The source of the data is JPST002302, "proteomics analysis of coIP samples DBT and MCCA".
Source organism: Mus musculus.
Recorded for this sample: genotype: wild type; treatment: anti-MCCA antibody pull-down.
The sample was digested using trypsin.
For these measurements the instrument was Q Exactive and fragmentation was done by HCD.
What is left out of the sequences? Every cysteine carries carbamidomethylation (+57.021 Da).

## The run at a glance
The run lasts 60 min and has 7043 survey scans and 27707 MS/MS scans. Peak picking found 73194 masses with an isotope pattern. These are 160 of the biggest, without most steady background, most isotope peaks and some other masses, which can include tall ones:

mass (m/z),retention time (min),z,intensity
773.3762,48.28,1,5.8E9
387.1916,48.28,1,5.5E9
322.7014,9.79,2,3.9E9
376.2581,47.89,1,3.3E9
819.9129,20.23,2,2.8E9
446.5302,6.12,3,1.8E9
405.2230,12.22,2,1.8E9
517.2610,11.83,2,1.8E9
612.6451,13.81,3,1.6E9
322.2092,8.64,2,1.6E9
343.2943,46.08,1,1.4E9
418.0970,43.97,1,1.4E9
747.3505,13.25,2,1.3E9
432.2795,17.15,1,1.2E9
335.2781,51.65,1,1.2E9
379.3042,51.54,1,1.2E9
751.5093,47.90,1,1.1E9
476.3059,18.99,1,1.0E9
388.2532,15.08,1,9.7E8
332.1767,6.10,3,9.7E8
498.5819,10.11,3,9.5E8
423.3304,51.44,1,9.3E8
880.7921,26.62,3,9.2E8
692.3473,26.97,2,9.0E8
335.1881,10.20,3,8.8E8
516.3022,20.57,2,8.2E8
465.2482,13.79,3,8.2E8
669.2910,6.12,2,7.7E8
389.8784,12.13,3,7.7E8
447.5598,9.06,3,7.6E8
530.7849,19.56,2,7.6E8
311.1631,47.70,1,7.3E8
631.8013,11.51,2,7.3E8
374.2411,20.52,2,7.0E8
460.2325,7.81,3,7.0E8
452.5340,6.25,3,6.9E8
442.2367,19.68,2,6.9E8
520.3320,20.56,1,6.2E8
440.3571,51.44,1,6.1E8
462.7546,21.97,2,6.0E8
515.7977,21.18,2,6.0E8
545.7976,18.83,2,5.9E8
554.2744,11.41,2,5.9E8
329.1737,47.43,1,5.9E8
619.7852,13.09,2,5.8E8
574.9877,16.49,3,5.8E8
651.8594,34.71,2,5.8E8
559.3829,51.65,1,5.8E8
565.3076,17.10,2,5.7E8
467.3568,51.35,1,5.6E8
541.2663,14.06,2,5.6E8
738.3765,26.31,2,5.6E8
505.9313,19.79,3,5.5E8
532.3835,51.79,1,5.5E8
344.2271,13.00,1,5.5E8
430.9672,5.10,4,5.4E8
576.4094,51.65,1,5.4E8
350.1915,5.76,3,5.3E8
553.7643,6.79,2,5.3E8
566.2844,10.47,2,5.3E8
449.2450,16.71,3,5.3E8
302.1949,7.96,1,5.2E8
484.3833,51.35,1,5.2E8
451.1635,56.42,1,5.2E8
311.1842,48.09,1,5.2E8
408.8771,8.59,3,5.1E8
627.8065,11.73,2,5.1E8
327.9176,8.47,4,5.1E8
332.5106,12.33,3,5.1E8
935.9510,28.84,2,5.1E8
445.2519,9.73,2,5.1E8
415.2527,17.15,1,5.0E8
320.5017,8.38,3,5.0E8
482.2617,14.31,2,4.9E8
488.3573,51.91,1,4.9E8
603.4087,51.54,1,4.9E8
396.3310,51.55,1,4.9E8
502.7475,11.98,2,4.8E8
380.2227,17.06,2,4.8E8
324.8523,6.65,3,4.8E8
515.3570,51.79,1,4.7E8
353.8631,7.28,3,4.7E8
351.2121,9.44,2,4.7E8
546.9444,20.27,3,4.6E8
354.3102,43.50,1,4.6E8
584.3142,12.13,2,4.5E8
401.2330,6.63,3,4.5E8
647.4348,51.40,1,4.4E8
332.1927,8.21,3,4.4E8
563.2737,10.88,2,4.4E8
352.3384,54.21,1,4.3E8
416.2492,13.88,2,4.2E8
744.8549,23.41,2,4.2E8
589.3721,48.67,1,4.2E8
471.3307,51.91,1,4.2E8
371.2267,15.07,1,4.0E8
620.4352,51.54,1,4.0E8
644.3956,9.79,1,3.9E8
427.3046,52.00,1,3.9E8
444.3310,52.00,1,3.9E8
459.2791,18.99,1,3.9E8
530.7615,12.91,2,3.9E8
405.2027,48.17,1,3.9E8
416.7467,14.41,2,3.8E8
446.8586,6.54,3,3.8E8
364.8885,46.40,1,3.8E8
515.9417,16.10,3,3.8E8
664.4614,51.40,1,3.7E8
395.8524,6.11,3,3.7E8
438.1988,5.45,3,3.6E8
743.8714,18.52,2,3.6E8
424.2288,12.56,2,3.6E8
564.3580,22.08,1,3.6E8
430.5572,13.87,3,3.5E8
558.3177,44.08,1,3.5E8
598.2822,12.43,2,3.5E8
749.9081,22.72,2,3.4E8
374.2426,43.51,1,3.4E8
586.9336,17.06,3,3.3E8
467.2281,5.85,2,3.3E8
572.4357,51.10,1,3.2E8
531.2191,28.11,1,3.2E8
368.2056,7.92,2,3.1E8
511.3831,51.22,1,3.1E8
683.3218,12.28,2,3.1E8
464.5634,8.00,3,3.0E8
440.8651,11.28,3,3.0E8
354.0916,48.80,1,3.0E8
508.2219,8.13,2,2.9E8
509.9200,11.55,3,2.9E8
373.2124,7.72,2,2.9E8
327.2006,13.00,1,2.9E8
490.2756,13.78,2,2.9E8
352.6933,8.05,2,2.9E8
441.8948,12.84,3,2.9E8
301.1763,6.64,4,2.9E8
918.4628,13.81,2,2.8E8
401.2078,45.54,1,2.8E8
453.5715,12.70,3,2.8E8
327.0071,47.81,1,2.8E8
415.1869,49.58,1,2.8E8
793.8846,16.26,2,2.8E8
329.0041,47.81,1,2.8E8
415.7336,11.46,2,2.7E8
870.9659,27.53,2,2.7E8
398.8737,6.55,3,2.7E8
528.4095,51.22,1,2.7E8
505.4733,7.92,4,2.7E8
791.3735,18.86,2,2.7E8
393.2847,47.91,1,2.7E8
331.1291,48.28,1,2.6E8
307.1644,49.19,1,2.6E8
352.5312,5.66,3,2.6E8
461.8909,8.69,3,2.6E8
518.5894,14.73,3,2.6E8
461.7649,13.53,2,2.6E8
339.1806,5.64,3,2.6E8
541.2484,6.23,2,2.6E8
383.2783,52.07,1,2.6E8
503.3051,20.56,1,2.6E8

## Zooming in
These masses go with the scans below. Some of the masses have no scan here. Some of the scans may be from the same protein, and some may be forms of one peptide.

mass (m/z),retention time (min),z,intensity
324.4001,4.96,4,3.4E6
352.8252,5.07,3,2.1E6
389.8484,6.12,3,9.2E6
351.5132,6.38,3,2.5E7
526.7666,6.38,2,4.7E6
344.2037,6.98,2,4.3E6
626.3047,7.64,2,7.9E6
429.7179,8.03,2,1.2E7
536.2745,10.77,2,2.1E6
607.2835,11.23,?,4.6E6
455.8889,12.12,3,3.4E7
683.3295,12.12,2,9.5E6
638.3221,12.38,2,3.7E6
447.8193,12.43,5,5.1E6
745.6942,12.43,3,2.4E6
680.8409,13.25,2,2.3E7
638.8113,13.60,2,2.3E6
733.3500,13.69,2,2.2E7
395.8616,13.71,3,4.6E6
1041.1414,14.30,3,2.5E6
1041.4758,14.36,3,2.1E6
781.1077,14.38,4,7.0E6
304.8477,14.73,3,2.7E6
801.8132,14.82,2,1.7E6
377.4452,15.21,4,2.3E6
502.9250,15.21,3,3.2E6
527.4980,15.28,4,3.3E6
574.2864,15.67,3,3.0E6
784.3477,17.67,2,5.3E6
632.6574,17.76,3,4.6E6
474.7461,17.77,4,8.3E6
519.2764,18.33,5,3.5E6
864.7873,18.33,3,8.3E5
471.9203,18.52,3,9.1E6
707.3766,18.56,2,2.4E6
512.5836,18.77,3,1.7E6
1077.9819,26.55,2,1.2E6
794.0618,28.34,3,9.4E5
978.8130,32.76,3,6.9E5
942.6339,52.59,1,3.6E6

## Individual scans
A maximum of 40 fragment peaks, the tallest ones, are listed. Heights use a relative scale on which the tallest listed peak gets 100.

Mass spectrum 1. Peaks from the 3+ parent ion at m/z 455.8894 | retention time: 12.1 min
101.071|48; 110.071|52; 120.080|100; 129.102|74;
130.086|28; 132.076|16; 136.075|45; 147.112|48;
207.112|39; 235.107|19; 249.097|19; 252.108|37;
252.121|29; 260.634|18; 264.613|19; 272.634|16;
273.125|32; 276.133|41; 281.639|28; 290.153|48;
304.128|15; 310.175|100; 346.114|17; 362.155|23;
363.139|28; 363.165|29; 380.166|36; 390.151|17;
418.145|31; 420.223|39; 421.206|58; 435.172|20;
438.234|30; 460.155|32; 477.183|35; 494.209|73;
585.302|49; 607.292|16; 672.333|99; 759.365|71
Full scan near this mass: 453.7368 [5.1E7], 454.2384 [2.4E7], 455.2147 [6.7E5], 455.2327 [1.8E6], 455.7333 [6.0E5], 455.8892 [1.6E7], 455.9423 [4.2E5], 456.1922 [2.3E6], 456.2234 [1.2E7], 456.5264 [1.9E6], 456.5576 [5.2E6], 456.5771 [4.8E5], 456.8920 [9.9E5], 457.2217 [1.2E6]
Best candidate: NQHNISSFQYK [almost certain]
From: a variant or close relative of Nebulette (Nebl, B7ZCI2)
Marked peaks: 147.112 is y1 | 310.175 is y2 | 438.234 is y3 | 585.302 is y4 | 672.333 is y5 | 759.365 is y6 | 380.166 is b3 | 494.209 is b4 | 607.292 is b5 | 129.102 is y1-H2O | 130.086 is y1-NH3 | 420.223 is y3-H2O | 421.206 is y3-NH3 | 362.155 is b3-H2O | 363.139 is b3-NH3 | 477.183 is b4-NH3 | 207.112 is int(SF-CO) | 235.107 is int(SF) | 252.108 is int(HN) | 276.133 is int(FQ) | 363.165 is int(SFQ) | 101.071 is imm Q | 110.071 is imm H | 120.080 is imm F | 136.075 is imm Y

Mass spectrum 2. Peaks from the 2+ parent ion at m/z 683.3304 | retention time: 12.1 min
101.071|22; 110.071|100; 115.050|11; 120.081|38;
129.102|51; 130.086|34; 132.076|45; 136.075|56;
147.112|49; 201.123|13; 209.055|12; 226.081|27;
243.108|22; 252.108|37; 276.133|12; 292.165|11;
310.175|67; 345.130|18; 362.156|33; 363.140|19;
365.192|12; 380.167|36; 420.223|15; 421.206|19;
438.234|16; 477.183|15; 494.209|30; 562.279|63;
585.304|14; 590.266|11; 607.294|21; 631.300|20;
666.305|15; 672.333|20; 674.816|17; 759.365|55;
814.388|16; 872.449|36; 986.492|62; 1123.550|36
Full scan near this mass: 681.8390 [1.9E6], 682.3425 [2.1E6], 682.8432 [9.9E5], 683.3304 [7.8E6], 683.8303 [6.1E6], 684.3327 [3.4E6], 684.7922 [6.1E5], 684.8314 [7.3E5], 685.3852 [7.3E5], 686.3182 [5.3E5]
The same neutral mass as scan 1, in a different charge state and at about the same time. Recurring here: that scan's b4, b5, y1, y2, y3, y4, y5 and y6.
Best candidate: NQHNISSFQYK [almost certain]
From: a variant or close relative of Nebulette (Nebl, B7ZCI2)
Marked peaks: 147.112 is y1 | 310.175 is y2 | 438.234 is y3 | 585.304 is y4 | 672.333 is y5 | 759.365 is y6 | 872.449 is y7 | 986.492 is y8 | 1123.550 is y9 | 562.279 is y9^2+ | 243.108 is b2 | 380.167 is b3 | 494.209 is b4 | 607.294 is b5 | 129.102 is y1-H2O | 130.086 is y1-NH3 | 292.165 is y2-H2O | 420.223 is y3-H2O | 421.206 is y3-NH3 | 226.081 is b2-NH3 | 362.156 is b3-H2O | 363.140 is b3-NH3 | 477.183 is b4-NH3 | 590.266 is b5-NH3 | 674.816 is precursor-NH3^2+ | 201.123 is int(IS) | 252.108 is int(HN) | 276.133 is int(FQ) | 365.192 is int(HNI) | 101.071 is imm Q | 110.071 is imm H | 120.081 is imm F | 136.075 is imm Y

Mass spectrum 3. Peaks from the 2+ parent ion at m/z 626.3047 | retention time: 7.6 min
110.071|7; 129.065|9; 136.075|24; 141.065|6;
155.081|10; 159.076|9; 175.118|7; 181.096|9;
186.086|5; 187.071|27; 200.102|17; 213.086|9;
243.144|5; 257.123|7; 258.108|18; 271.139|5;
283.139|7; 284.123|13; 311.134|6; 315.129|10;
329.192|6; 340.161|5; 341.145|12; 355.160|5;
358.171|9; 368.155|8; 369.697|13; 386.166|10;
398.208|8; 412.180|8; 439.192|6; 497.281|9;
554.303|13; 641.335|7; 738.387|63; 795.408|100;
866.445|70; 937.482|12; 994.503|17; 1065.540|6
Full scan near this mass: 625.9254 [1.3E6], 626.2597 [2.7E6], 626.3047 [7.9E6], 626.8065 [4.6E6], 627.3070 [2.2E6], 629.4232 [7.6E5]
Best candidate: GEAGAAGPSGPAGPR [almost certain]
From: Collagen alpha-2(I) chain (Col1a2, Q01149)
Marked peaks: 175.118 is y1 | 329.192 is y3 | 497.281 is y5 | 554.303 is y6 | 641.335 is y7 | 738.387 is y8 | 369.697 is y8^2+ | 795.408 is y9 | 398.208 is y9^2+ | 866.445 is y10 | 937.482 is y11 | 994.503 is y12 | 1065.540 is y13 | 187.071 is b2 | 258.108 is b3 | 315.129 is b4 | 386.166 is b5 | 368.155 is b5-H2O | 439.192 is b6-H2O | 159.076 is a2 | 358.171 is a5 | 129.065 is int(AG) | 155.081 is int(GP) | 200.102 is int(AGA) | 257.123 is int(GAAG) | 271.139 is int(AGAA) | 283.139 is int(GPAG)

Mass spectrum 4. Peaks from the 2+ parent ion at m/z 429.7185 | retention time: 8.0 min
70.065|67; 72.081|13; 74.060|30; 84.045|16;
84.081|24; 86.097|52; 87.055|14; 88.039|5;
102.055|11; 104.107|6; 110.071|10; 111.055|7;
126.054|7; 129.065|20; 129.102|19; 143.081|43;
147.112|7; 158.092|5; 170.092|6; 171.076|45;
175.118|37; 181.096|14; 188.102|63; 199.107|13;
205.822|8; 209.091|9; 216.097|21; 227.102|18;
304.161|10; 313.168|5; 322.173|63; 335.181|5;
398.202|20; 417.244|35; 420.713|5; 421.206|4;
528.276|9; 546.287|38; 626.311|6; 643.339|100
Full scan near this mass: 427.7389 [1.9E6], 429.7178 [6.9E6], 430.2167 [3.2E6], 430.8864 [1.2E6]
Best candidate: NTPEIER [almost certain]
From: Nebulette (Nebl, B7ZCI2)
Marked peaks: 175.118 is y1 | 304.161 is y2 | 417.244 is y3 | 546.287 is y4 | 643.339 is y5 | 322.173 is y5^2+ | 216.097 is b2 | 158.092 is y1-NH3 | 528.276 is y4-H2O | 626.311 is y5-NH3 | 313.168 is y5-H2O^2+ | 87.055 is a1 | 188.102 is a2 | 420.713 is precursor-H2O^2+ | 421.206 is precursor-NH3^2+ | 181.096 is int(TP-H2O) | 199.107 is int(TP) | 209.091 is int(PE-H2O) | 227.102 is int(PE) | 70.065 is imm P | 74.060 is imm T | 84.045 is imm E-H2O | 86.097 is imm L/I | 102.055 is imm E

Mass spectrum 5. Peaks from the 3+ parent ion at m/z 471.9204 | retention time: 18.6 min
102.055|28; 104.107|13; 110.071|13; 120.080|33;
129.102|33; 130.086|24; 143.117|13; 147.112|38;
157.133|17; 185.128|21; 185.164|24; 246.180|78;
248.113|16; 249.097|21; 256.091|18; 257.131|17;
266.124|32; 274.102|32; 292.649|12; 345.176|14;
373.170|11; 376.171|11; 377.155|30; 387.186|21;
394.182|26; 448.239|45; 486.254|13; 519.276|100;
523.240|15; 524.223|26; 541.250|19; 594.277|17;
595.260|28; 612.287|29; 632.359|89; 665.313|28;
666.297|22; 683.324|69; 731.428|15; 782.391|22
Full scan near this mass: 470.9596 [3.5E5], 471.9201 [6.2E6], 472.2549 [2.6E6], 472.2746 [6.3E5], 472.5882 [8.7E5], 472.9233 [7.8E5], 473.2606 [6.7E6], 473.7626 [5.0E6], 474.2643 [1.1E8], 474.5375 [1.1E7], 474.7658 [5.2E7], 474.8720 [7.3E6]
Best candidate: QHQFAAVLASDVK [almost certain]
From: Nebulette (Nebl, B7ZCI2)
Marked peaks: 147.112 is y1 | 246.180 is y2 | 448.239 is y4 | 519.276 is y5 | 632.359 is y6 | 731.428 is y7 | 266.124 is b2 | 394.182 is b3 | 541.250 is b4 | 612.287 is b5 | 683.324 is b6 | 782.391 is b7 | 129.102 is y1-H2O | 130.086 is y1-NH3 | 248.113 is b2-H2O | 249.097 is b2-NH3 | 376.171 is b3-H2O | 377.155 is b3-NH3 | 523.240 is b4-H2O | 524.223 is b4-NH3 | 594.277 is b5-H2O | 595.260 is b5-NH3 | 665.313 is b6-H2O | 666.297 is b6-NH3 | 157.133 is int(LA-CO) | 185.128 is int(LA) | 256.091 is int(ASD-H2O) | 274.102 is int(ASD) | 373.170 is int(ASDV) | 387.186 is int(LASD) | 110.071 is imm H | 120.080 is imm F

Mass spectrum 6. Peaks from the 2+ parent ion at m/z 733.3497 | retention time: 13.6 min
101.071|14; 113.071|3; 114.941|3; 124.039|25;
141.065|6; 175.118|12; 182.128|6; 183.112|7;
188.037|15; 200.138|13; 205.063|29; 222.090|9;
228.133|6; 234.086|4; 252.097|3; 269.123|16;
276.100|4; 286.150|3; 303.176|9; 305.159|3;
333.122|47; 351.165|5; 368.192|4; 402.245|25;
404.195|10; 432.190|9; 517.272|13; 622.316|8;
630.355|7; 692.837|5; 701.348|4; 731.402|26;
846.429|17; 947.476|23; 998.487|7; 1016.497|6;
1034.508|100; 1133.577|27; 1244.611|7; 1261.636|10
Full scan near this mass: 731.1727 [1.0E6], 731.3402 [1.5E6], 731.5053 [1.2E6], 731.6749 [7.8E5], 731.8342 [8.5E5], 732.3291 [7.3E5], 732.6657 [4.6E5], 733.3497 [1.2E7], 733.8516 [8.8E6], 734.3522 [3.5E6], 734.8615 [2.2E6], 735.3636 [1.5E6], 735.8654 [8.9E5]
Best candidate: GM[+15.9949]QVSTDTLDVQR [almost certain]
From: Nebulette (Nebl, B7ZCI2)
Marked peaks: 175.118 is y1 | 303.176 is y2 | 402.245 is y3 | 517.272 is y4 | 630.355 is y5 | 731.402 is y6 | 846.429 is y7 | 947.476 is y8 | 1034.508 is y9 | 1133.577 is y10 | 1261.636 is y11 | 205.063 is b2 | 333.122 is b3 | 432.190 is b4 | 286.150 is y2-NH3 | 1016.497 is y9-H2O | 1244.611 is y11-NH3 | 622.316 is y11-H2O^2+ | 141.065 is b2-CH4SO | 269.123 is b3-CH4SO | 368.192 is b4-CH4SO | 404.195 is a4 | 701.348 is precursor-CH4SO^2+ | 200.138 is int(QV-CO) | 228.133 is int(QV) | 276.100 is int(M[+15.9949]Q) | 101.071 is imm Q

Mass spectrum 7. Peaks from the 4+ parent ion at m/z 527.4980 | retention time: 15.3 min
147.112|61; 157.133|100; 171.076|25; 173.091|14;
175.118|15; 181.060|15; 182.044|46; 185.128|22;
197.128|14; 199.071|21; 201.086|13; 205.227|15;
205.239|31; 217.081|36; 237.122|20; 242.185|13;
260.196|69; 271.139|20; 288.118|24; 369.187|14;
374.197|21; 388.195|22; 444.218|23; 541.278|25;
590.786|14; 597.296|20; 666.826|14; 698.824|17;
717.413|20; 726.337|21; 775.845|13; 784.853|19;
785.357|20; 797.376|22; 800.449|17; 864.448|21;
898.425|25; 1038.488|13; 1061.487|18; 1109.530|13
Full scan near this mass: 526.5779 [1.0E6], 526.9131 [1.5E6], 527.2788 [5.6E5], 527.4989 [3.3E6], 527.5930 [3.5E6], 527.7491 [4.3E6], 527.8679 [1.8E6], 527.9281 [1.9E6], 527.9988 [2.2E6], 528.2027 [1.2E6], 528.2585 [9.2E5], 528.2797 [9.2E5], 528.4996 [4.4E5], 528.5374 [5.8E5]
Best candidate: DM[+15.9949]QGTHTYTAELDRPDIK [about even]
From: Nebulette (Nebl, B7ZCI2), if the peptide is right
Marked peaks: 147.112 is y1 | 260.196 is y2 | 242.185 is y2-H2O | 199.071 is b2-CH4SO

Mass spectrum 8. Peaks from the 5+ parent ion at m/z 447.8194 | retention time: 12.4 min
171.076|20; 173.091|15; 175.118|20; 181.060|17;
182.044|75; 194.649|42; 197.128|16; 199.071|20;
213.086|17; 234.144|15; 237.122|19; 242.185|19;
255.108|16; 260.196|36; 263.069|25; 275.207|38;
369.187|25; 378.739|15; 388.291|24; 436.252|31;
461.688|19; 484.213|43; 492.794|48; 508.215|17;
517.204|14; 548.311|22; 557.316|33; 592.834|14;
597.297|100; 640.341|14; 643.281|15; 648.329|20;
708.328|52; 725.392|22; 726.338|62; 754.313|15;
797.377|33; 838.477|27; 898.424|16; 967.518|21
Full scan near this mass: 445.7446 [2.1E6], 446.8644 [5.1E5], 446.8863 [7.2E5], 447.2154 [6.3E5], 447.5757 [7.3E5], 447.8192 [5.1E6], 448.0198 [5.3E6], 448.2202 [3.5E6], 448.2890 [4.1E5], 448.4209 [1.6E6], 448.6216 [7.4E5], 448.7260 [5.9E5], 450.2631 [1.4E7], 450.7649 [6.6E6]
Best candidate: DM[+15.9949]QGTHTYTAELDRPDIKK [highly likely]
From: Nebulette (Nebl, B7ZCI2)
Marked peaks: 275.207 is y2 | 388.291 is y3 | 194.649 is y3^2+ | 378.739 is y6^2+ | 436.252 is y7^2+ | 492.794 is y8^2+ | 557.316 is y9^2+ | 592.834 is y10^2+ | 263.069 is b2 | 548.311 is y9-H2O^2+ | 199.071 is b2-CH4SO | 517.204 is b9-H2O^2+ | 369.187 is int(DRP) | 484.213 is int(DRPD)

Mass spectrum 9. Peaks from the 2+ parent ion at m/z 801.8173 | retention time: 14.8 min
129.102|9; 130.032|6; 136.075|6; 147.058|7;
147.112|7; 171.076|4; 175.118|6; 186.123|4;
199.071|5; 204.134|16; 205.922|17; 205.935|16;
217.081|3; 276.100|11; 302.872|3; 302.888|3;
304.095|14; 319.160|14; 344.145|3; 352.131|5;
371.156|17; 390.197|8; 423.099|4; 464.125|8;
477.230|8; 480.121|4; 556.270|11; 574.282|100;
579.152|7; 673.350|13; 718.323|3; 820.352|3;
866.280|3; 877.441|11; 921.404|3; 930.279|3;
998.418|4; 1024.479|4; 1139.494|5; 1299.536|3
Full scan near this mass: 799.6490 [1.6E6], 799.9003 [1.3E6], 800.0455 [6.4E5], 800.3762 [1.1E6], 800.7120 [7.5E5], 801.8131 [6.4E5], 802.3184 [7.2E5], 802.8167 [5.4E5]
Best candidate: CE[+14.0157]CDM[+15.9949]GFVPSADGK [highly likely]
From: Fibrillin-1 (Fbn1, Q61554)
Marked peaks: 147.112 is y1 | 204.134 is y2 | 319.160 is y3 | 390.197 is y4 | 477.230 is y5 | 574.282 is y6 | 673.350 is y7 | 877.441 is y9 | 1024.479 is y10 | 1139.494 is y11 | 1299.536 is y12 | 304.095 is b2 | 464.125 is b3 | 579.152 is b4 | 930.279 is b7 | 129.102 is y1-H2O | 186.123 is y2-H2O | 556.270 is y6-H2O | 866.280 is b7-CH4SO | 276.100 is a2 | 352.131 is int(M[+15.9949]GF) | 371.156 is int(PSAD) | 423.099 is int(CDM[+15.9949]) | 480.121 is int(CDM[+15.9949]G)

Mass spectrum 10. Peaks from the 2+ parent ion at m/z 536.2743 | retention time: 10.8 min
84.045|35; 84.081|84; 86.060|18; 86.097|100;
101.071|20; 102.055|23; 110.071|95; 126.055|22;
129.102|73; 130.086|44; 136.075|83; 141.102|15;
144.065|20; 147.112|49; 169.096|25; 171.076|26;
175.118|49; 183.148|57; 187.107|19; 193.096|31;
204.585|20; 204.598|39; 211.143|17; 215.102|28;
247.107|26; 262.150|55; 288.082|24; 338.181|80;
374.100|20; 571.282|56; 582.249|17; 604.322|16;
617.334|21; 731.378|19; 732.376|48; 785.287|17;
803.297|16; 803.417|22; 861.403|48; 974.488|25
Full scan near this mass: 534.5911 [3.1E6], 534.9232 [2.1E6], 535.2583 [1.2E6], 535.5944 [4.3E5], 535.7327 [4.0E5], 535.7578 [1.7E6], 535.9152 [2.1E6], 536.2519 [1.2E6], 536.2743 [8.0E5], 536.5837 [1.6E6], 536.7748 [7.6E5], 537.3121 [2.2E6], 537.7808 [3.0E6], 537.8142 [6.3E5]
Best candidate: PLEDNIQSR [almost certain]
From: Nebulette (Nebl, B7ZCI2)
Marked peaks: 175.118 is y1 | 262.150 is y2 | 617.334 is y5 | 861.403 is y7 | 974.488 is y8 | 211.143 is b2 | 183.148 is a2 | 84.045 is imm E-H2O | 86.097 is imm L/I | 101.071 is imm Q | 102.055 is imm E

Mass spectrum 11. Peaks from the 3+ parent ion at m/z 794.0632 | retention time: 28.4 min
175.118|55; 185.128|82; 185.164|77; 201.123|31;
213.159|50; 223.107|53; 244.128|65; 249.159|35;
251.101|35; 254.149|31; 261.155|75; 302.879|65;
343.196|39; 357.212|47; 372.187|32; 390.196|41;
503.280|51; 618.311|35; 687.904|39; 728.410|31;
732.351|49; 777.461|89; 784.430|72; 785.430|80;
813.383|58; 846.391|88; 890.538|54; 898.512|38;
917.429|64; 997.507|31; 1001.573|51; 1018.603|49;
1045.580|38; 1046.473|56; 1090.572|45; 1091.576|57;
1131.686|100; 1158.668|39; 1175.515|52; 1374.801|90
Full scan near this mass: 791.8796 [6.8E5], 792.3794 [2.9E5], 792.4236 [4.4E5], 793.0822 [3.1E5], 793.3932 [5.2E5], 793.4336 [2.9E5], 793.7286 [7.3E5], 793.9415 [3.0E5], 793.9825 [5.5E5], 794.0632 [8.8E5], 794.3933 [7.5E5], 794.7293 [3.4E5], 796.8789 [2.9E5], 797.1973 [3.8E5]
Best candidate: unknown

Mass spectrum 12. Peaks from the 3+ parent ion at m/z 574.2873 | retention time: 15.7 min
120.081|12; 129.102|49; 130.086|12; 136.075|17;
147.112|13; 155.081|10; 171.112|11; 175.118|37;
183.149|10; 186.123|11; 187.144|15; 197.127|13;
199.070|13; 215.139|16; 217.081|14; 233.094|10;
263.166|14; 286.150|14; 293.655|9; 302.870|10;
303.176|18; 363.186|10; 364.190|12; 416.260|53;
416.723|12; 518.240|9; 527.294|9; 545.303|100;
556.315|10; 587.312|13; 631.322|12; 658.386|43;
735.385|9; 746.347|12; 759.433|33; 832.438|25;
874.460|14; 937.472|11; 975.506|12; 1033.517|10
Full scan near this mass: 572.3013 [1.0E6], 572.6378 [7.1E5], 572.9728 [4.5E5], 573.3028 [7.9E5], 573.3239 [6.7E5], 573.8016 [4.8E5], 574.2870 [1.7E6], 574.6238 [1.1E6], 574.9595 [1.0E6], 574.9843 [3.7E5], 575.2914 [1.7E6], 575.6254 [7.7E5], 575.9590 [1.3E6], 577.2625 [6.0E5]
Best candidate: GKGM[+15.9949]QIDTDTLEIQR [almost certain]
From: Nebulette (Nebl, B7ZCI2)
Marked peaks: 175.118 is y1 | 303.176 is y2 | 416.260 is y3 | 545.303 is y4 | 658.386 is y5 | 759.433 is y6 | 874.460 is y7 | 975.506 is y8 | 186.123 is b2 | 518.240 is b5 | 631.322 is b6 | 746.347 is b7 | 286.150 is y2-NH3 | 527.294 is y4-H2O | 187.144 is int(TL-CO) | 197.127 is int(TL-H2O) | 199.070 is int(DT-H2O) | 215.139 is int(TL) | 217.081 is int(DT)

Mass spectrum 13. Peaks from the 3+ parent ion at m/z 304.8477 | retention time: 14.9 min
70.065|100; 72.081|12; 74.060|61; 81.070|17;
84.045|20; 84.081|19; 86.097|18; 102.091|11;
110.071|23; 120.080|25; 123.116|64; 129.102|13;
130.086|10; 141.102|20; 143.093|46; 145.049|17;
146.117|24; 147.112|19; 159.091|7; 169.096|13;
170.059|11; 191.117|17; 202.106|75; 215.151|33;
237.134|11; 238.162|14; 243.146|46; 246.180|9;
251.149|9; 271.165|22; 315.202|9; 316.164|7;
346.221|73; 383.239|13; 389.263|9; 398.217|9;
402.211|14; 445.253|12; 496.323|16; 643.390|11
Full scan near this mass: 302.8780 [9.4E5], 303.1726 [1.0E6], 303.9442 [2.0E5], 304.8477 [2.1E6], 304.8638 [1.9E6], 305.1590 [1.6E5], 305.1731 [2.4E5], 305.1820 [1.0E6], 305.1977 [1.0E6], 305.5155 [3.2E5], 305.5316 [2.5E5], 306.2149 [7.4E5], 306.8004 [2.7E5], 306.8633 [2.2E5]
Best candidate: TPAFLHVK [almost certain]
From: Nebulette (Nebl, B7ZCI2)
Marked peaks: 147.112 is y1 | 74.060 is y1^2+ | 246.180 is y2 | 383.239 is y3 | 496.323 is y4 | 643.390 is y5 | 271.165 is y7^3+ | 129.102 is y1-H2O | 130.086 is y1-NH3 | 316.164 is int(PAF) | 398.217 is int(FLH) | 70.065 is imm P | 72.081 is imm V | 84.081 is imm K-NH3 | 86.097 is imm L/I | 110.071 is imm H | 120.080 is imm F

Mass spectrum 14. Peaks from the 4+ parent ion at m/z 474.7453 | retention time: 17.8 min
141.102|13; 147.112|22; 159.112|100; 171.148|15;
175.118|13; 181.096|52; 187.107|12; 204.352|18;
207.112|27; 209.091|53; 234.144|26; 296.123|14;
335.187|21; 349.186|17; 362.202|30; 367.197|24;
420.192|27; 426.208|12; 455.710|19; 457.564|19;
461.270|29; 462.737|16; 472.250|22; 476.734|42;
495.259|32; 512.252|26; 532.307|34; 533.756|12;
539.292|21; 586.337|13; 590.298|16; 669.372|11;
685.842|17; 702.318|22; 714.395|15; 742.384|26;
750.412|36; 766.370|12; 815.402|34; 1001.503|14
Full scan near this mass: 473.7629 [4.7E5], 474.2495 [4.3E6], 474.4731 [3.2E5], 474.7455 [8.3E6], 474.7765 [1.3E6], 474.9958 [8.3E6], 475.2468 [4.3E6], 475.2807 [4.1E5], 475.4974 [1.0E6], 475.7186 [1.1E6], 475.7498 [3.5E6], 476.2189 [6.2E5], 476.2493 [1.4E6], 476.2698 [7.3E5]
Best candidate: EPSVIGRPDFEHAVGASK [highly likely]
From: Nebulette (Nebl, B7ZCI2)
Marked peaks: 147.112 is y1 | 234.144 is y2 | 362.202 is y4 | 461.270 is y5 | 532.307 is y6 | 669.372 is y7 | 335.187 is y7^2+ | 685.842 is y13^2+ | 457.564 is y13^3+ | 742.384 is y14^2+ | 495.259 is y14^3+ | 209.091 is b2-H2O | 296.123 is b3-H2O | 426.208 is int(GRPD)

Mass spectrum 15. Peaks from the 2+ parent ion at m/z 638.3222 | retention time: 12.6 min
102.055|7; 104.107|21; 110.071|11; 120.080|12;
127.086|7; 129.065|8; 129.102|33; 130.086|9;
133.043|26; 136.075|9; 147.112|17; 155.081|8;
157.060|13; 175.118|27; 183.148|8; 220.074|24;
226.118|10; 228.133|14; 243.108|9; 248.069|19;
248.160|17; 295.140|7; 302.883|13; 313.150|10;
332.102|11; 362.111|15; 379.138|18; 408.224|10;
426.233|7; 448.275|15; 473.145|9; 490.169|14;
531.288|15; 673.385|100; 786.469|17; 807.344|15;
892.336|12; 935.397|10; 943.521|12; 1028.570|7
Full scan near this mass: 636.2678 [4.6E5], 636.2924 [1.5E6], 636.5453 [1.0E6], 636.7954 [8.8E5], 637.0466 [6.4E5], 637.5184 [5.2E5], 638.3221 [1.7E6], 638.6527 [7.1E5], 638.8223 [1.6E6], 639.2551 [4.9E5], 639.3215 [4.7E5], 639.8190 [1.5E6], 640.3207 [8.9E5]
Best candidate: CSNQLPQSITK [almost certain]
From: Fibrillin-1 (Fbn1, Q61554)
Marked peaks: 147.112 is y1 | 248.160 is y2 | 448.275 is y4 | 673.385 is y6 | 786.469 is y7 | 1028.570 is y9 | 248.069 is b2 | 362.111 is b3 | 490.169 is b4 | 129.102 is y1-H2O | 130.086 is y1-NH3 | 473.145 is b4-NH3 | 133.043 is a1 | 220.074 is a2 | 226.118 is int(PQ) | 243.108 is int(NQ) | 295.140 is int(PQS-H2O) | 313.150 is int(PQS) | 426.233 is int(LPQS)

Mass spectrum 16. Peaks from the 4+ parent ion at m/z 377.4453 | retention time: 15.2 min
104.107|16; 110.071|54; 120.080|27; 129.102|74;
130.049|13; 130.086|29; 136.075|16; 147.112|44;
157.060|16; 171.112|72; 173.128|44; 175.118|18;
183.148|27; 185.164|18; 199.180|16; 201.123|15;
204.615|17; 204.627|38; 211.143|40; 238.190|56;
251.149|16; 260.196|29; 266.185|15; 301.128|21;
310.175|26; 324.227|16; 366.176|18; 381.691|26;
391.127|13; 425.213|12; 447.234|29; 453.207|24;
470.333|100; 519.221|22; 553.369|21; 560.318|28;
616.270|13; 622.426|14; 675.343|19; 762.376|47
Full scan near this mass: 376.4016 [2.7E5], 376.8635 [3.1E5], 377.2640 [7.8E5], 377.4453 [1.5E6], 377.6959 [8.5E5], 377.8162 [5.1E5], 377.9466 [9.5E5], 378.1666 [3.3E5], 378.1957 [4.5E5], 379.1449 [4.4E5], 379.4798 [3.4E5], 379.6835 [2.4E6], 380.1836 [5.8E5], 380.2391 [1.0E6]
Best candidate: KCTELISDIHYK [almost certain]
From: Nebulette (Nebl, B7ZCI2)
Marked peaks: 147.112 is y1 | 310.175 is y2 | 447.234 is y3 | 560.318 is y4 | 675.343 is y5 | 762.376 is y6 | 381.691 is y6^2+ | 519.221 is b4 | 129.102 is y1-H2O | 130.086 is y1-NH3 | 366.176 is int(DIH) | 391.127 is int(CTE) | 453.207 is int(SDIH) | 110.071 is imm H | 136.075 is imm Y

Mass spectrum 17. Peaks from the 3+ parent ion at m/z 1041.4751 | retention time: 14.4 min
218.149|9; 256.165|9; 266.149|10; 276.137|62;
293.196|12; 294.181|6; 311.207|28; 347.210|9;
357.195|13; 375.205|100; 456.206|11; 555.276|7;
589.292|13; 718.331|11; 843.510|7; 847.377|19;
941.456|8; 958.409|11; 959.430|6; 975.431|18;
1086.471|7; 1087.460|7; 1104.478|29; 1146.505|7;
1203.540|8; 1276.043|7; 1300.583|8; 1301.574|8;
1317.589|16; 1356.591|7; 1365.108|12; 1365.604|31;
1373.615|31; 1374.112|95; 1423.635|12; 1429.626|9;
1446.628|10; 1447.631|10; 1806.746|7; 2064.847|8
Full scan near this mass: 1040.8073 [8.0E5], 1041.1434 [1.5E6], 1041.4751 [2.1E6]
Best candidate: M[+15.9949]KVPVSGDVKEETEEENVEQEENQEAK as its M+2 isotope [about even] / M[+15.9949]KVPVSGDVKEETEEEN[+0.9840]VEQEENQEAK as its M+1 isotope [about even]
A deamidated peptide is hard to tell from a heavier isotope of the unmodified one.
From: Nebulette (Nebl, B7ZCI2)
Marked peaks (top candidate): 218.149 is y2 | 589.292 is y5 | 718.331 is y6 | 847.377 is y7 | 975.431 is y8 | 1104.478 is y9 | 1203.540 is y10 | 1317.589 is y11 | 1446.628 is y12 | 1373.615 is y24^2+ | 276.137 is b2 | 375.205 is b3 | 959.430 is b17^2+ | 958.409 is y8-NH3 | 1086.471 is y9-H2O | 1087.460 is y9-NH3 | 311.207 is b3-CH4SO | 357.195 is b3-H2O | 347.210 is a3 | 456.206 is int(PVSGD) | 555.276 is int(PVSGDV) | 1374.112 is y24^2+ M+1 | 1447.631 is y12 M+1

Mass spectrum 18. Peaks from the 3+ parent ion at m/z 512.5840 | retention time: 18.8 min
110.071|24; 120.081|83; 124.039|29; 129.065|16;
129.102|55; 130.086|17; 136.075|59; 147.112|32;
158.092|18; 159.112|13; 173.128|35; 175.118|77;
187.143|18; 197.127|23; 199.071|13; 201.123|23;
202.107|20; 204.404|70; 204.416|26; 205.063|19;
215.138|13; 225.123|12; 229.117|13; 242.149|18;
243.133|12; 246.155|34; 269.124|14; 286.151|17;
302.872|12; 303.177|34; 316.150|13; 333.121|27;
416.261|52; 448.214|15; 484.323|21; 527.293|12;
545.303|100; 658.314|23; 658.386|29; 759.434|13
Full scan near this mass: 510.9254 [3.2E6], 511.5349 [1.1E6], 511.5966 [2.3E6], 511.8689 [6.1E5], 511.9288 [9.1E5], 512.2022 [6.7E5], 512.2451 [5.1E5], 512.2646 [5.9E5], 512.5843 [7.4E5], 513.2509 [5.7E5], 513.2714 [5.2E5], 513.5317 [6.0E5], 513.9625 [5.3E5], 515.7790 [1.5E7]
Against scan 12, the neutral mass is about 185.11 Da lighter. Shared peaks include scan 12's y1, y2, y3, y4, y5 and y6. Moved by the same mass: that scan's b5 to 333.121 (b3 here).
Best candidate: GM[+15.9949]QIDTDTLEIQR [almost certain]
From: Nebulette (Nebl, B7ZCI2)
Marked peaks: 175.118 is y1 | 303.177 is y2 | 416.261 is y3 | 545.303 is y4 | 658.386 is y5 | 759.434 is y6 | 205.063 is b2 | 333.121 is b3 | 158.092 is y1-NH3 | 286.151 is y2-NH3 | 527.293 is y4-H2O | 269.124 is b3-CH4SO

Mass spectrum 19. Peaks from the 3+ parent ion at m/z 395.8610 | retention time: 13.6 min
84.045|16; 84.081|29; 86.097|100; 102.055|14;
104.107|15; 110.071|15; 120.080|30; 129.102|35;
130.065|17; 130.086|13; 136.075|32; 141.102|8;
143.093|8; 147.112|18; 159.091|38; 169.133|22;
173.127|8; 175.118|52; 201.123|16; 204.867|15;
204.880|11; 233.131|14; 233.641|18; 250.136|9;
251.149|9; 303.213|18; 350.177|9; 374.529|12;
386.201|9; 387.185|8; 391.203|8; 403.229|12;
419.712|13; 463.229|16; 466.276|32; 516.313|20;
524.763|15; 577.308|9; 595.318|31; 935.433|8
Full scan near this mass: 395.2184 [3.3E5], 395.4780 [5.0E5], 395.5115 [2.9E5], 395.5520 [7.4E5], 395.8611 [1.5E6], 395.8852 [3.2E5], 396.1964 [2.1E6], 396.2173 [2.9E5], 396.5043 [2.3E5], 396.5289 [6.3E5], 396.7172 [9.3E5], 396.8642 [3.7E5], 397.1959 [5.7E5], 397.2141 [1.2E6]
Best candidate: M[+15.9949]LSGWEYKR [almost certain]
From: Nebulette (Nebl, B7ZCI2)
Marked peaks: 175.118 is y1 | 303.213 is y2 | 466.276 is y3 | 233.641 is y3^2+ | 595.318 is y4 | 391.203 is y5^2+ | 419.712 is y6^2+ | 463.229 is y7^2+ | 577.308 is y4-H2O | 233.131 is a2 | 374.529 is precursor-CH4SO^3+ | 173.127 is int(LS-CO) | 201.123 is int(LS) | 84.045 is imm E-H2O | 84.081 is imm K-NH3 | 86.097 is imm L/I | 102.055 is imm E | 136.075 is imm Y | 159.091 is imm W

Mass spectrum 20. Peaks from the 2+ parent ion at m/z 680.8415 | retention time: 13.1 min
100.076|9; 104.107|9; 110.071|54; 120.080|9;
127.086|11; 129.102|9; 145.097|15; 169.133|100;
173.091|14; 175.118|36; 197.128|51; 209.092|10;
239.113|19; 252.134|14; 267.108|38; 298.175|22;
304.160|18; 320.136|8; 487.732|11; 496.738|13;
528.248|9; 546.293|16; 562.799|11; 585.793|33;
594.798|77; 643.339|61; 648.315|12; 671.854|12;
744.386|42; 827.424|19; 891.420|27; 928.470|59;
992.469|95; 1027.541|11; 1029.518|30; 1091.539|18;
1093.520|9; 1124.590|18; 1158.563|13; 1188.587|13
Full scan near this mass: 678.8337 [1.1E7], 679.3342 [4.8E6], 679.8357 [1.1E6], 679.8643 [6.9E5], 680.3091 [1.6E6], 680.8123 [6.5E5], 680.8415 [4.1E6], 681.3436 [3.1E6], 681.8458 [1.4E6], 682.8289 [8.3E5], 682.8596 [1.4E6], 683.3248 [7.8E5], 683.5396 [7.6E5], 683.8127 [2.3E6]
Best candidate: ATPVTM[+15.9949]TPEIER [almost certain]
From: Nebulette (Nebl, B7ZCI2)
Marked peaks: 175.118 is y1 | 304.160 is y2 | 643.339 is y5 | 744.386 is y6 | 891.420 is y7 | 992.469 is y8 | 496.738 is y8^2+ | 1091.539 is y9 | 1188.587 is y10 | 594.798 is y10^2+ | 173.091 is b2 | 827.424 is y7-CH4SO | 928.470 is y8-CH4SO | 487.732 is y8-H2O^2+ | 1027.541 is y9-CH4SO | 1124.590 is y10-CH4SO | 562.799 is y10-CH4SO^2+ | 585.793 is y10-H2O^2+ | 252.134 is b3-H2O | 145.097 is a2 | 169.133 is int(PV-CO) | 197.128 is int(PV) | 298.175 is int(TPV)

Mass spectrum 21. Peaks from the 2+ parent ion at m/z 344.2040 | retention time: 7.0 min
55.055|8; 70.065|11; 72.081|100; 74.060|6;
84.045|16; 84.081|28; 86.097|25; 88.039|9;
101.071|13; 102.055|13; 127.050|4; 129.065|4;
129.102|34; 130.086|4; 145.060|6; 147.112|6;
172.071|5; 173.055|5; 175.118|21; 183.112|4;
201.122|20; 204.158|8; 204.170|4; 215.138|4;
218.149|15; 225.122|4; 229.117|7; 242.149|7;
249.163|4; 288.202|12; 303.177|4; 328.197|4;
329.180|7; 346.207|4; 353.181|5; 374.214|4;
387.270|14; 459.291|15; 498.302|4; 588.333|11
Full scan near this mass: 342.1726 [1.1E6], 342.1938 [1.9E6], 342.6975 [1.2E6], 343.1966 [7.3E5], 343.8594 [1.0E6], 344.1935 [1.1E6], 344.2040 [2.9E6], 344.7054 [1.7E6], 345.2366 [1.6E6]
Best candidate: VELAGAK [almost certain]
From: Septin-9 (Septin9, Q80UG5)
Marked peaks: 147.112 is y1 | 218.149 is y2 | 346.207 is y4 | 459.291 is y5 | 588.333 is y6 | 229.117 is b2 | 129.102 is y1-H2O | 130.086 is y1-NH3 | 328.197 is y4-H2O | 329.180 is y4-NH3 | 201.122 is a2 | 101.071 is int(AG-CO) | 129.065 is int(AG) | 242.149 is int(LAG) | 72.081 is imm V | 84.045 is imm E-H2O | 84.081 is imm K-NH3 | 86.097 is imm L/I | 102.055 is imm E

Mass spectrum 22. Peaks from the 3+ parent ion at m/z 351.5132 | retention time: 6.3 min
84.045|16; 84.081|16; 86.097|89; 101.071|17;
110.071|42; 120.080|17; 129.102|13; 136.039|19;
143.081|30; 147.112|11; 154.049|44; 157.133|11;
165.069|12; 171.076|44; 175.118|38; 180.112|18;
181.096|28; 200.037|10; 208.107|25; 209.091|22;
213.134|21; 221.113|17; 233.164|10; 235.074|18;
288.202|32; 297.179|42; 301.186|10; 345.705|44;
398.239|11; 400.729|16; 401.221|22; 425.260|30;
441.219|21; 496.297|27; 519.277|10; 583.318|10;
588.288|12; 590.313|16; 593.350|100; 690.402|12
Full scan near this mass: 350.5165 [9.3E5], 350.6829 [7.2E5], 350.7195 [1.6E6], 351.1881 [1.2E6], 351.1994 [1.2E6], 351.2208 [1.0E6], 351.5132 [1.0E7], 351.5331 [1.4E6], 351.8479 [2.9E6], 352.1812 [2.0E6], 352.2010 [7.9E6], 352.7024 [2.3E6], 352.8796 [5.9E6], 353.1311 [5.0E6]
Best candidate: SM[+15.9949]QPPAHLR [almost certain]
From: Nebulette (Nebl, B7ZCI2)
Marked peaks: 175.118 is y1 | 288.202 is y2 | 425.260 is y3 | 213.134 is y3^2+ | 496.297 is y4 | 593.350 is y5 | 297.179 is y5^2+ | 690.402 is y6 | 345.705 is y6^2+ | 235.074 is b2 | 401.221 is y7-NH3^2+ | 171.076 is b2-CH4SO | 84.045 is imm Q-NH3 | 86.097 is imm L/I | 101.071 is imm Q | 110.071 is imm H

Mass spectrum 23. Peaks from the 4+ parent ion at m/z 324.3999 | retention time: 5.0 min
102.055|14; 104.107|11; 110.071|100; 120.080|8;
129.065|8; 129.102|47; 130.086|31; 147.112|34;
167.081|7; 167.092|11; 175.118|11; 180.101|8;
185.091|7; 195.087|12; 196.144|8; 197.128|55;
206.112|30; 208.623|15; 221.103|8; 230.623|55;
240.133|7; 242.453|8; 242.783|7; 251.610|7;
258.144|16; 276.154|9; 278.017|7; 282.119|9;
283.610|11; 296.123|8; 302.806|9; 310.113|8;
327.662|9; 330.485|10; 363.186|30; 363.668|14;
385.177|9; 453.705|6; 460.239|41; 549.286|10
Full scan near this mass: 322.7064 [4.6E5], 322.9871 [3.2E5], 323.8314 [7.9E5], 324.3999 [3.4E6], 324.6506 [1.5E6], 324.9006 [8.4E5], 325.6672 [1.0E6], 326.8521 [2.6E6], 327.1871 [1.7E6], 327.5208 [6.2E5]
Best candidate: QLM[+15.9949]HN[+0.9840]GHPSEK [almost certain]
From: Spectrin beta chain, non-erythrocytic 1 (Sptbn1, Q62261)
Marked peaks: 147.112 is y1 | 276.154 is y2 | 363.186 is y3 | 460.239 is y4 | 230.623 is y4^2+ | 327.662 is y6^2+ | 385.177 is y7^2+ | 453.705 is y8^2+ | 302.806 is y8^3+ | 129.102 is y1-H2O | 130.086 is y1-NH3 | 258.144 is y2-H2O | 167.081 is int(PS-H2O) | 167.092 is int(GH-CO) | 185.091 is int(PS) | 195.087 is int(GH) | 310.113 is int(HN[+0.9840]G) | 102.055 is imm E | 110.071 is imm H

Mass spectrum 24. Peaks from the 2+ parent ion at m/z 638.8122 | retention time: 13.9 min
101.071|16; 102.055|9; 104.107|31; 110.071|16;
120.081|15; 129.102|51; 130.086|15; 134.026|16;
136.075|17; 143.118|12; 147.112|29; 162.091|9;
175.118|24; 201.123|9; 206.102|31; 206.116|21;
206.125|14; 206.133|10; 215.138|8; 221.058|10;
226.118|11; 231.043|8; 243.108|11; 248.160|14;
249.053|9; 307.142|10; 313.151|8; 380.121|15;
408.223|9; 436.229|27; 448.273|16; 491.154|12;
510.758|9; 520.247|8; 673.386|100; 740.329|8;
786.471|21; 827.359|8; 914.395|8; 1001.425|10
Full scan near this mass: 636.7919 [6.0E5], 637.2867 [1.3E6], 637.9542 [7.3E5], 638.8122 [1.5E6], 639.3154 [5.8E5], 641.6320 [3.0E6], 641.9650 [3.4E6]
Best candidate: CSNQ[+0.9840]LPQSITK [less likely] / CSN[+0.9840]QLPQSITK [less likely]
These differ only in where the modification sits.
From: Fibrillin-1 (Fbn1, Q61554), if the peptide is right
Marked peaks (top candidate): 147.112 is y1 | 248.160 is y2 | 448.273 is y4 | 673.386 is y6 | 786.471 is y7 | 491.154 is b4 | 129.102 is y1-H2O | 130.086 is y1-NH3 | 313.151 is int(PQS) | 101.071 is imm Q

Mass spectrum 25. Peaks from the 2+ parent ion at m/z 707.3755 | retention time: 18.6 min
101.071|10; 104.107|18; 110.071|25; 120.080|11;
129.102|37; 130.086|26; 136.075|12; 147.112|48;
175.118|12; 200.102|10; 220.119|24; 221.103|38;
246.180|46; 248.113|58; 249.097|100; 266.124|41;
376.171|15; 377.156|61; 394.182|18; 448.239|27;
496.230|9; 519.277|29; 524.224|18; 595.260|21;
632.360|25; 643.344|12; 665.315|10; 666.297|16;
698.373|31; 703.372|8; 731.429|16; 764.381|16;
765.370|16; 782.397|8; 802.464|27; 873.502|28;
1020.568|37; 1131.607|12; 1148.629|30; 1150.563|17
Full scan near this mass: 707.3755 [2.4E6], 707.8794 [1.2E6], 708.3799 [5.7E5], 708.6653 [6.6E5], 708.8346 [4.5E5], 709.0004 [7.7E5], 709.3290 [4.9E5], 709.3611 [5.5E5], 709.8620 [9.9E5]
The same neutral mass as scan 5, in a different charge state and at about the same time. Shared peaks include that scan's b3, b7, y1, y2, y4, y5, y6 and y7.
Best candidate: QHQFAAVLASDVK [almost certain]
From: Nebulette (Nebl, B7ZCI2)
Marked peaks: 147.112 is y1 | 246.180 is y2 | 448.239 is y4 | 519.277 is y5 | 632.360 is y6 | 731.429 is y7 | 802.464 is y8 | 873.502 is y9 | 1020.568 is y10 | 1148.629 is y11 | 643.344 is y12^2+ | 266.124 is b2 | 394.182 is b3 | 782.397 is b7 | 129.102 is y1-H2O | 130.086 is y1-NH3 | 1131.607 is y11-NH3 | 248.113 is b2-H2O | 249.097 is b2-NH3 | 376.171 is b3-H2O | 377.156 is b3-NH3 | 524.224 is b4-NH3 | 595.260 is b5-NH3 | 665.315 is b6-H2O | 666.297 is b6-NH3 | 764.381 is b7-H2O | 765.370 is b7-NH3 | 1150.563 is b11-H2O | 101.071 is a1 | 698.373 is precursor-H2O^2+ | 110.071 is imm H | 120.080 is imm F

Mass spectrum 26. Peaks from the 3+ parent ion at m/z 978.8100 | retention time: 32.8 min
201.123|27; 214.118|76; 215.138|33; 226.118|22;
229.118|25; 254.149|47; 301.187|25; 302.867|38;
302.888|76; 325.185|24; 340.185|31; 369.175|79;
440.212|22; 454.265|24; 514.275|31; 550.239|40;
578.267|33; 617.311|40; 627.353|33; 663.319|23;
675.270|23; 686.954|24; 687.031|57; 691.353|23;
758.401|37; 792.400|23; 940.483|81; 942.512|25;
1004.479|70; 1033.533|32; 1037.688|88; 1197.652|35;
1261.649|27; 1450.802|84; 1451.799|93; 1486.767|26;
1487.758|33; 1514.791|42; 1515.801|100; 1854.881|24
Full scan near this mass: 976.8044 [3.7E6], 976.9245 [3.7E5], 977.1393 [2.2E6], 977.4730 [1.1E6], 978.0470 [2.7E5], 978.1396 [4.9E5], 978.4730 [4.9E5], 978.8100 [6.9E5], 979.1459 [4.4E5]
Best candidate: unidentified

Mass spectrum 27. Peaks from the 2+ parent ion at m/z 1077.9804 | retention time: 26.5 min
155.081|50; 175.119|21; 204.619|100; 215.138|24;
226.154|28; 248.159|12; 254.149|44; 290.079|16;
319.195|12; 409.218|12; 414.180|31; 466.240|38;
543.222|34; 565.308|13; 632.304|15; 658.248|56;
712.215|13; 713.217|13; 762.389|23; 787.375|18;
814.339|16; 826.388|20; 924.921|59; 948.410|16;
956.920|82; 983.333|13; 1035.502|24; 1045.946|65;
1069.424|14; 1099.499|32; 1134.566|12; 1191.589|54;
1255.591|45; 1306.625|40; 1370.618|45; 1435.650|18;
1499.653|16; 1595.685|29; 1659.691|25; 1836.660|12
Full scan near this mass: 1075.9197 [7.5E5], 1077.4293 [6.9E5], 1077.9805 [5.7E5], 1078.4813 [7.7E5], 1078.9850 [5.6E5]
Best candidate: EIPGVCEN[+0.9840]GVCINM[+15.9949]VGSFR [almost certain]
From: Fibrillin-1 (Fbn1, Q61554)
Marked peaks: 175.119 is y1 | 409.218 is y3 | 466.240 is y4 | 565.308 is y5 | 826.388 is y7 | 1099.499 is y9 | 1255.591 is y11 | 1370.618 is y12 | 1499.653 is y13 | 1659.691 is y14 | 956.920 is y17^2+ | 762.389 is y7-CH4SO | 1035.502 is y9-CH4SO | 1134.566 is y10-CH4SO | 1191.589 is y11-CH4SO | 1306.625 is y12-CH4SO | 1595.685 is y14-CH4SO | 924.921 is y17-CH4SO^2+ | 948.410 is y17-NH3^2+ | 215.138 is a2 | 254.149 is int(PGV) | 414.180 is int(PGVC) | 543.222 is int(PGVCE) | 658.248 is int(PGVCEN[+0.9840])

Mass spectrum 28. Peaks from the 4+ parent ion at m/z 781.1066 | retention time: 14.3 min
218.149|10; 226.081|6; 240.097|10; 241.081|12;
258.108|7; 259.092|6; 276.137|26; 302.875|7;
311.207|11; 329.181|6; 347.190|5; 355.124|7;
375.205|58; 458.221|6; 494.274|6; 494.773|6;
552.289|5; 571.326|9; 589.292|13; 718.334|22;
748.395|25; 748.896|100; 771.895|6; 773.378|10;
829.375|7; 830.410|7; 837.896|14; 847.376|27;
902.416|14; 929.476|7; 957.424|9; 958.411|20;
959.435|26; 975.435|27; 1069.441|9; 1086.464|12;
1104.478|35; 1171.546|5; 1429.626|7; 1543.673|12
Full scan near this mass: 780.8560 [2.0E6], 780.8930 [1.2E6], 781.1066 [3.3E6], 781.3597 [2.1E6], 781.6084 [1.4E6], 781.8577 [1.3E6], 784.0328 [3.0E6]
Best candidate: M[+15.9949]KVPVSGDVKEETEEENVEQEENQEAK as its M+1 isotope [almost certain]
From: Nebulette (Nebl, B7ZCI2)
Marked peaks: 218.149 is y2 | 347.190 is y3 | 589.292 is y5 | 718.334 is y6 | 847.376 is y7 | 975.435 is y8 | 1104.478 is y9 | 276.137 is b2 | 375.205 is b3 | 571.326 is b5 | 830.410 is b8 | 929.476 is b9 | 773.378 is b14^2+ | 837.896 is b15^2+ | 902.416 is b16^2+ | 959.435 is b17^2+ | 329.181 is y3-H2O | 458.221 is y4-NH3 | 957.424 is y8-H2O | 958.411 is y8-NH3 | 1086.464 is y9-H2O | 311.207 is b3-CH4SO | 240.097 is int(EQ-H2O) | 241.081 is int(EE-H2O) | 258.108 is int(EQ) | 259.092 is int(EE)

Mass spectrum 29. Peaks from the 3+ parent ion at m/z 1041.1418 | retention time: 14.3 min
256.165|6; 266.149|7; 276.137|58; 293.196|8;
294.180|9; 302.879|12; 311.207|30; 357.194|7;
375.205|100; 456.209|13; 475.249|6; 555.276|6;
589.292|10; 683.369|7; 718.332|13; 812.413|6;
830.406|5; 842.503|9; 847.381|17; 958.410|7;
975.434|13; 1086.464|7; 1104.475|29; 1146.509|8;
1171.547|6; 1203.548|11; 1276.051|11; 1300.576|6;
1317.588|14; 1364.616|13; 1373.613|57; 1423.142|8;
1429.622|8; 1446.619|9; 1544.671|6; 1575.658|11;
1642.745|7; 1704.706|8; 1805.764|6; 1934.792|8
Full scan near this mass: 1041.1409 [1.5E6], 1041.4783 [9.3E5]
Best candidate: M[+15.9949]KVPVSGDVKEETEEENVEQEENQEAK as its M+1 isotope [almost certain]
From: Nebulette (Nebl, B7ZCI2)
Marked peaks: 475.249 is y4 | 589.292 is y5 | 718.332 is y6 | 847.381 is y7 | 975.434 is y8 | 1104.475 is y9 | 1203.548 is y10 | 1317.588 is y11 | 1446.619 is y12 | 1575.658 is y13 | 1704.706 is y14 | 1805.764 is y15 | 1934.792 is y16 | 1373.613 is y24^2+ | 1423.142 is y25^2+ | 276.137 is b2 | 375.205 is b3 | 830.406 is b8 | 958.410 is y8-NH3 | 1086.464 is y9-H2O | 311.207 is b3-CH4SO | 357.194 is b3-H2O | 456.209 is int(PVSGD) | 555.276 is int(PVSGDV)

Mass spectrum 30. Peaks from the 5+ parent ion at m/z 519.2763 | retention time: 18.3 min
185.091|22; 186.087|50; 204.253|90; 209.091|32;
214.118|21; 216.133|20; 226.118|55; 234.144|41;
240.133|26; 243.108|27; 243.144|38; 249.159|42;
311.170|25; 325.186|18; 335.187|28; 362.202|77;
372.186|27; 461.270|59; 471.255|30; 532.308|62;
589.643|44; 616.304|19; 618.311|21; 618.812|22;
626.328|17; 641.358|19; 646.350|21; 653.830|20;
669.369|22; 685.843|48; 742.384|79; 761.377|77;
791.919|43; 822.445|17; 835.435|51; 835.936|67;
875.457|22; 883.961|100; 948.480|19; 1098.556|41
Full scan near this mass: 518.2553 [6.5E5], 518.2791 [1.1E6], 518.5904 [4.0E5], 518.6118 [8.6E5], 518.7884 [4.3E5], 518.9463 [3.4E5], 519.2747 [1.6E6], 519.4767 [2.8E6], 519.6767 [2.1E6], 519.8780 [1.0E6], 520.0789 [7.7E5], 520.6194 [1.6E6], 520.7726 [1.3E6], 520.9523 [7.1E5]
Against scan 14, the neutral mass is about 696.39 Da heavier. The peaks in common include that scan's y2, y4, y5, y6, y7, y7^2+, y13^2+ and y14^2+.
Best candidate: GQGIVNKEPSVIGRPDFEHAVGASK [almost certain]
From: Nebulette (Nebl, B7ZCI2)
Marked peaks: 234.144 is y2 | 362.202 is y4 | 461.270 is y5 | 532.308 is y6 | 669.369 is y7 | 335.187 is y7^2+ | 685.843 is y13^2+ | 742.384 is y14^2+ | 791.919 is y15^2+ | 835.435 is y16^2+ | 883.961 is y17^2+ | 589.643 is y17^3+ | 948.480 is y18^2+ | 186.087 is b2 | 243.108 is b3 | 216.133 is y2-H2O | 185.091 is int(PS) | 214.118 is int(VN) | 243.144 is int(NK) | 372.186 is int(NKE) | 471.255 is int(VNKE) | 835.936 is y16^2+ M+1

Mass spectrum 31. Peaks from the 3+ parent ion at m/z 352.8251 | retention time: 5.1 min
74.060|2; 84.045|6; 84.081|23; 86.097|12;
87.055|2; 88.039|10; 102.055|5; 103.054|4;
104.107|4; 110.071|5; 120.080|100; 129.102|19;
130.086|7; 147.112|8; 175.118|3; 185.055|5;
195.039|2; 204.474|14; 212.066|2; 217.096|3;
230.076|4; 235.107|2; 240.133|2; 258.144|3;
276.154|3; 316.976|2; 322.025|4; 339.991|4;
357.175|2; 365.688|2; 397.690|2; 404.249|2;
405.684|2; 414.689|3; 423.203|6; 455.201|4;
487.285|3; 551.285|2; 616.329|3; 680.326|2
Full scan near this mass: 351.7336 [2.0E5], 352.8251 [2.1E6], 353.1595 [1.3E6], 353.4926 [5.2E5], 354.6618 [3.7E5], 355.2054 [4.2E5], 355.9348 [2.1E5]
Best candidate: FDNEM[+15.9949]KEK [almost certain]
From: Nebulette (Nebl, B7ZCI2)
Marked peaks: 147.112 is y1 | 74.060 is y1^2+ | 276.154 is y2 | 404.249 is y3 | 551.285 is y4 | 680.326 is y5 | 397.690 is y6^2+ | 455.201 is y7^2+ | 129.102 is y1-H2O | 130.086 is y1-NH3 | 258.144 is y2-H2O | 487.285 is y4-CH4SO | 616.329 is y5-CH4SO | 365.688 is y6-CH4SO^2+ | 423.203 is y7-CH4SO^2+ | 235.107 is a2 | 230.076 is int(DN) | 84.045 is imm E-H2O | 84.081 is imm K-NH3 | 87.055 is imm N | 88.039 is imm D | 102.055 is imm E | 120.080 is imm F

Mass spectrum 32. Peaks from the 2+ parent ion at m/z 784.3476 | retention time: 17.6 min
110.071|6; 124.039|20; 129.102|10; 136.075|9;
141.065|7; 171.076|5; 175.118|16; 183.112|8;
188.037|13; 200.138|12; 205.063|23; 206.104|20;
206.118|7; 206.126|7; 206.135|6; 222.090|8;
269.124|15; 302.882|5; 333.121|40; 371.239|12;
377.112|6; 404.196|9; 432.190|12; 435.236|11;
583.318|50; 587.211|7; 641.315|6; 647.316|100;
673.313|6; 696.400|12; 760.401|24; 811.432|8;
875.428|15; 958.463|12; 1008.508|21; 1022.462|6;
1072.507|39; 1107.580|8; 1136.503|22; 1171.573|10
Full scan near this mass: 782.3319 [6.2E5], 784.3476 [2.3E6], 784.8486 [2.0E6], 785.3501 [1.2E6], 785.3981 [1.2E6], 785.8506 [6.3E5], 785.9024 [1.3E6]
Best candidate: GM[+15.9949]QVNM[+31.9898]DIPDMLR [less likely] / GM[+15.9949]QVNMDIPDM[+31.9898]LR [less likely]
These differ only in where the modification sits.
From: Nebulette (Nebl, B7ZCI2), if the peptide is right
Marked peaks (top candidate): 175.118 is y1 | 1022.462 is y8 | 1136.503 is y9 | 205.063 is b2 | 333.121 is b3 | 432.190 is b4 | 673.313 is y11-H2O^2+ | 141.065 is b2-CH4SO | 269.124 is b3-CH4SO | 404.196 is a4

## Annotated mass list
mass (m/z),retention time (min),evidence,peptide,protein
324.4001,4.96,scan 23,QLM[+15.9949]HN[+0.9840]GHPSEK,Sptbn1
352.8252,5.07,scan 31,FDNEM[+15.9949]KEK,Nebl
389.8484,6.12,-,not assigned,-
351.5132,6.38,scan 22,SM[+15.9949]QPPAHLR,Nebl
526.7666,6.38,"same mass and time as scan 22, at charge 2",SM[+15.9949]QPPAHLR,Nebl
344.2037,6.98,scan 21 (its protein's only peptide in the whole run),VELAGAK,Septin9 (rests on one peptide)
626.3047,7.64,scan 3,GEAGAAGPSGPAGPR,Col1a2
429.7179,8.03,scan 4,NTPEIER,Nebl
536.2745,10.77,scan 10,PLEDNIQSR,Nebl
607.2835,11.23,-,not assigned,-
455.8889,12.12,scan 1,NQHNISSFQYK,a variant or close relative of Nebl
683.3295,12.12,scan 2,NQHNISSFQYK,a variant or close relative of Nebl
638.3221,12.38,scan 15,CSNQLPQSITK,Fbn1
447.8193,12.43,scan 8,DM[+15.9949]QGTHTYTAELDRPDIKK,Nebl
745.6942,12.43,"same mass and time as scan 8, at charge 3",DM[+15.9949]QGTHTYTAELDRPDIKK,Nebl
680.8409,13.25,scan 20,ATPVTM[+15.9949]TPEIER,Nebl
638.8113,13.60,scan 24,CSNQ[+0.9840]LPQSITK (only a guess),"Fbn1, if the peptide is right"
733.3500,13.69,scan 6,GM[+15.9949]QVSTDTLDVQR,Nebl
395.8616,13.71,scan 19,M[+15.9949]LSGWEYKR,Nebl
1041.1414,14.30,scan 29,M[+15.9949]KVPVSGDVKEETEEENVEQEENQEAK as its M+1 isotope,Nebl
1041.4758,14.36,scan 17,M[+15.9949]KVPVSGDVKEETEEENVEQEENQEAK as its M+2 isotope (uncertain),Nebl
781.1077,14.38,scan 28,M[+15.9949]KVPVSGDVKEETEEENVEQEENQEAK as its M+1 isotope,Nebl
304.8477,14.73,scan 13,TPAFLHVK,Nebl
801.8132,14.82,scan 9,CE[+14.0157]CDM[+15.9949]GFVPSADGK,Fbn1
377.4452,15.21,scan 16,KCTELISDIHYK,Nebl
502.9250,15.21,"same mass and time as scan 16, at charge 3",KCTELISDIHYK,Nebl
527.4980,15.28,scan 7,DM[+15.9949]QGTHTYTAELDRPDIK (uncertain),"Nebl, if the peptide is right"
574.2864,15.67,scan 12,GKGM[+15.9949]QIDTDTLEIQR,Nebl
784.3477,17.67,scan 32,GM[+15.9949]QVNM[+31.9898]DIPDMLR (only a guess),"Nebl, if the peptide is right"
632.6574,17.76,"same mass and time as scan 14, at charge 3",EPSVIGRPDFEHAVGASK,Nebl
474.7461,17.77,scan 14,EPSVIGRPDFEHAVGASK,Nebl
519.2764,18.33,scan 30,GQGIVNKEPSVIGRPDFEHAVGASK,Nebl
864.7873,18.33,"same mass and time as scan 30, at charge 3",GQGIVNKEPSVIGRPDFEHAVGASK,Nebl
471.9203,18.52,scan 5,QHQFAAVLASDVK,Nebl
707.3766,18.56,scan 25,QHQFAAVLASDVK,Nebl
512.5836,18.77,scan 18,GM[+15.9949]QIDTDTLEIQR,Nebl
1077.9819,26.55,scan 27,EIPGVCEN[+0.9840]GVCINM[+15.9949]VGSFR,Fbn1
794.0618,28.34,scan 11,not assigned,-
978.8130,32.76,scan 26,not assigned,-
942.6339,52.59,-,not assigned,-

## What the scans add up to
- Scans 1, 2, 4, 5, 6, 8, 10, 12, 13, 14, 16, 17, 18, 19, 20, 22, 25, 28, 29, 30 and 31: 17 peptides of Nebulette (Nebl, B7ZCI2) or of its close relatives. Scans 7 and 32 may belong here too.
- Scans 9, 15 and 27: 3 peptides of Fibrillin-1 (Fbn1, Q61554). These scans cover residues 345-355, 1431-1444 and 1774-1792 of its 2873 residues. Scan 24 may belong here too.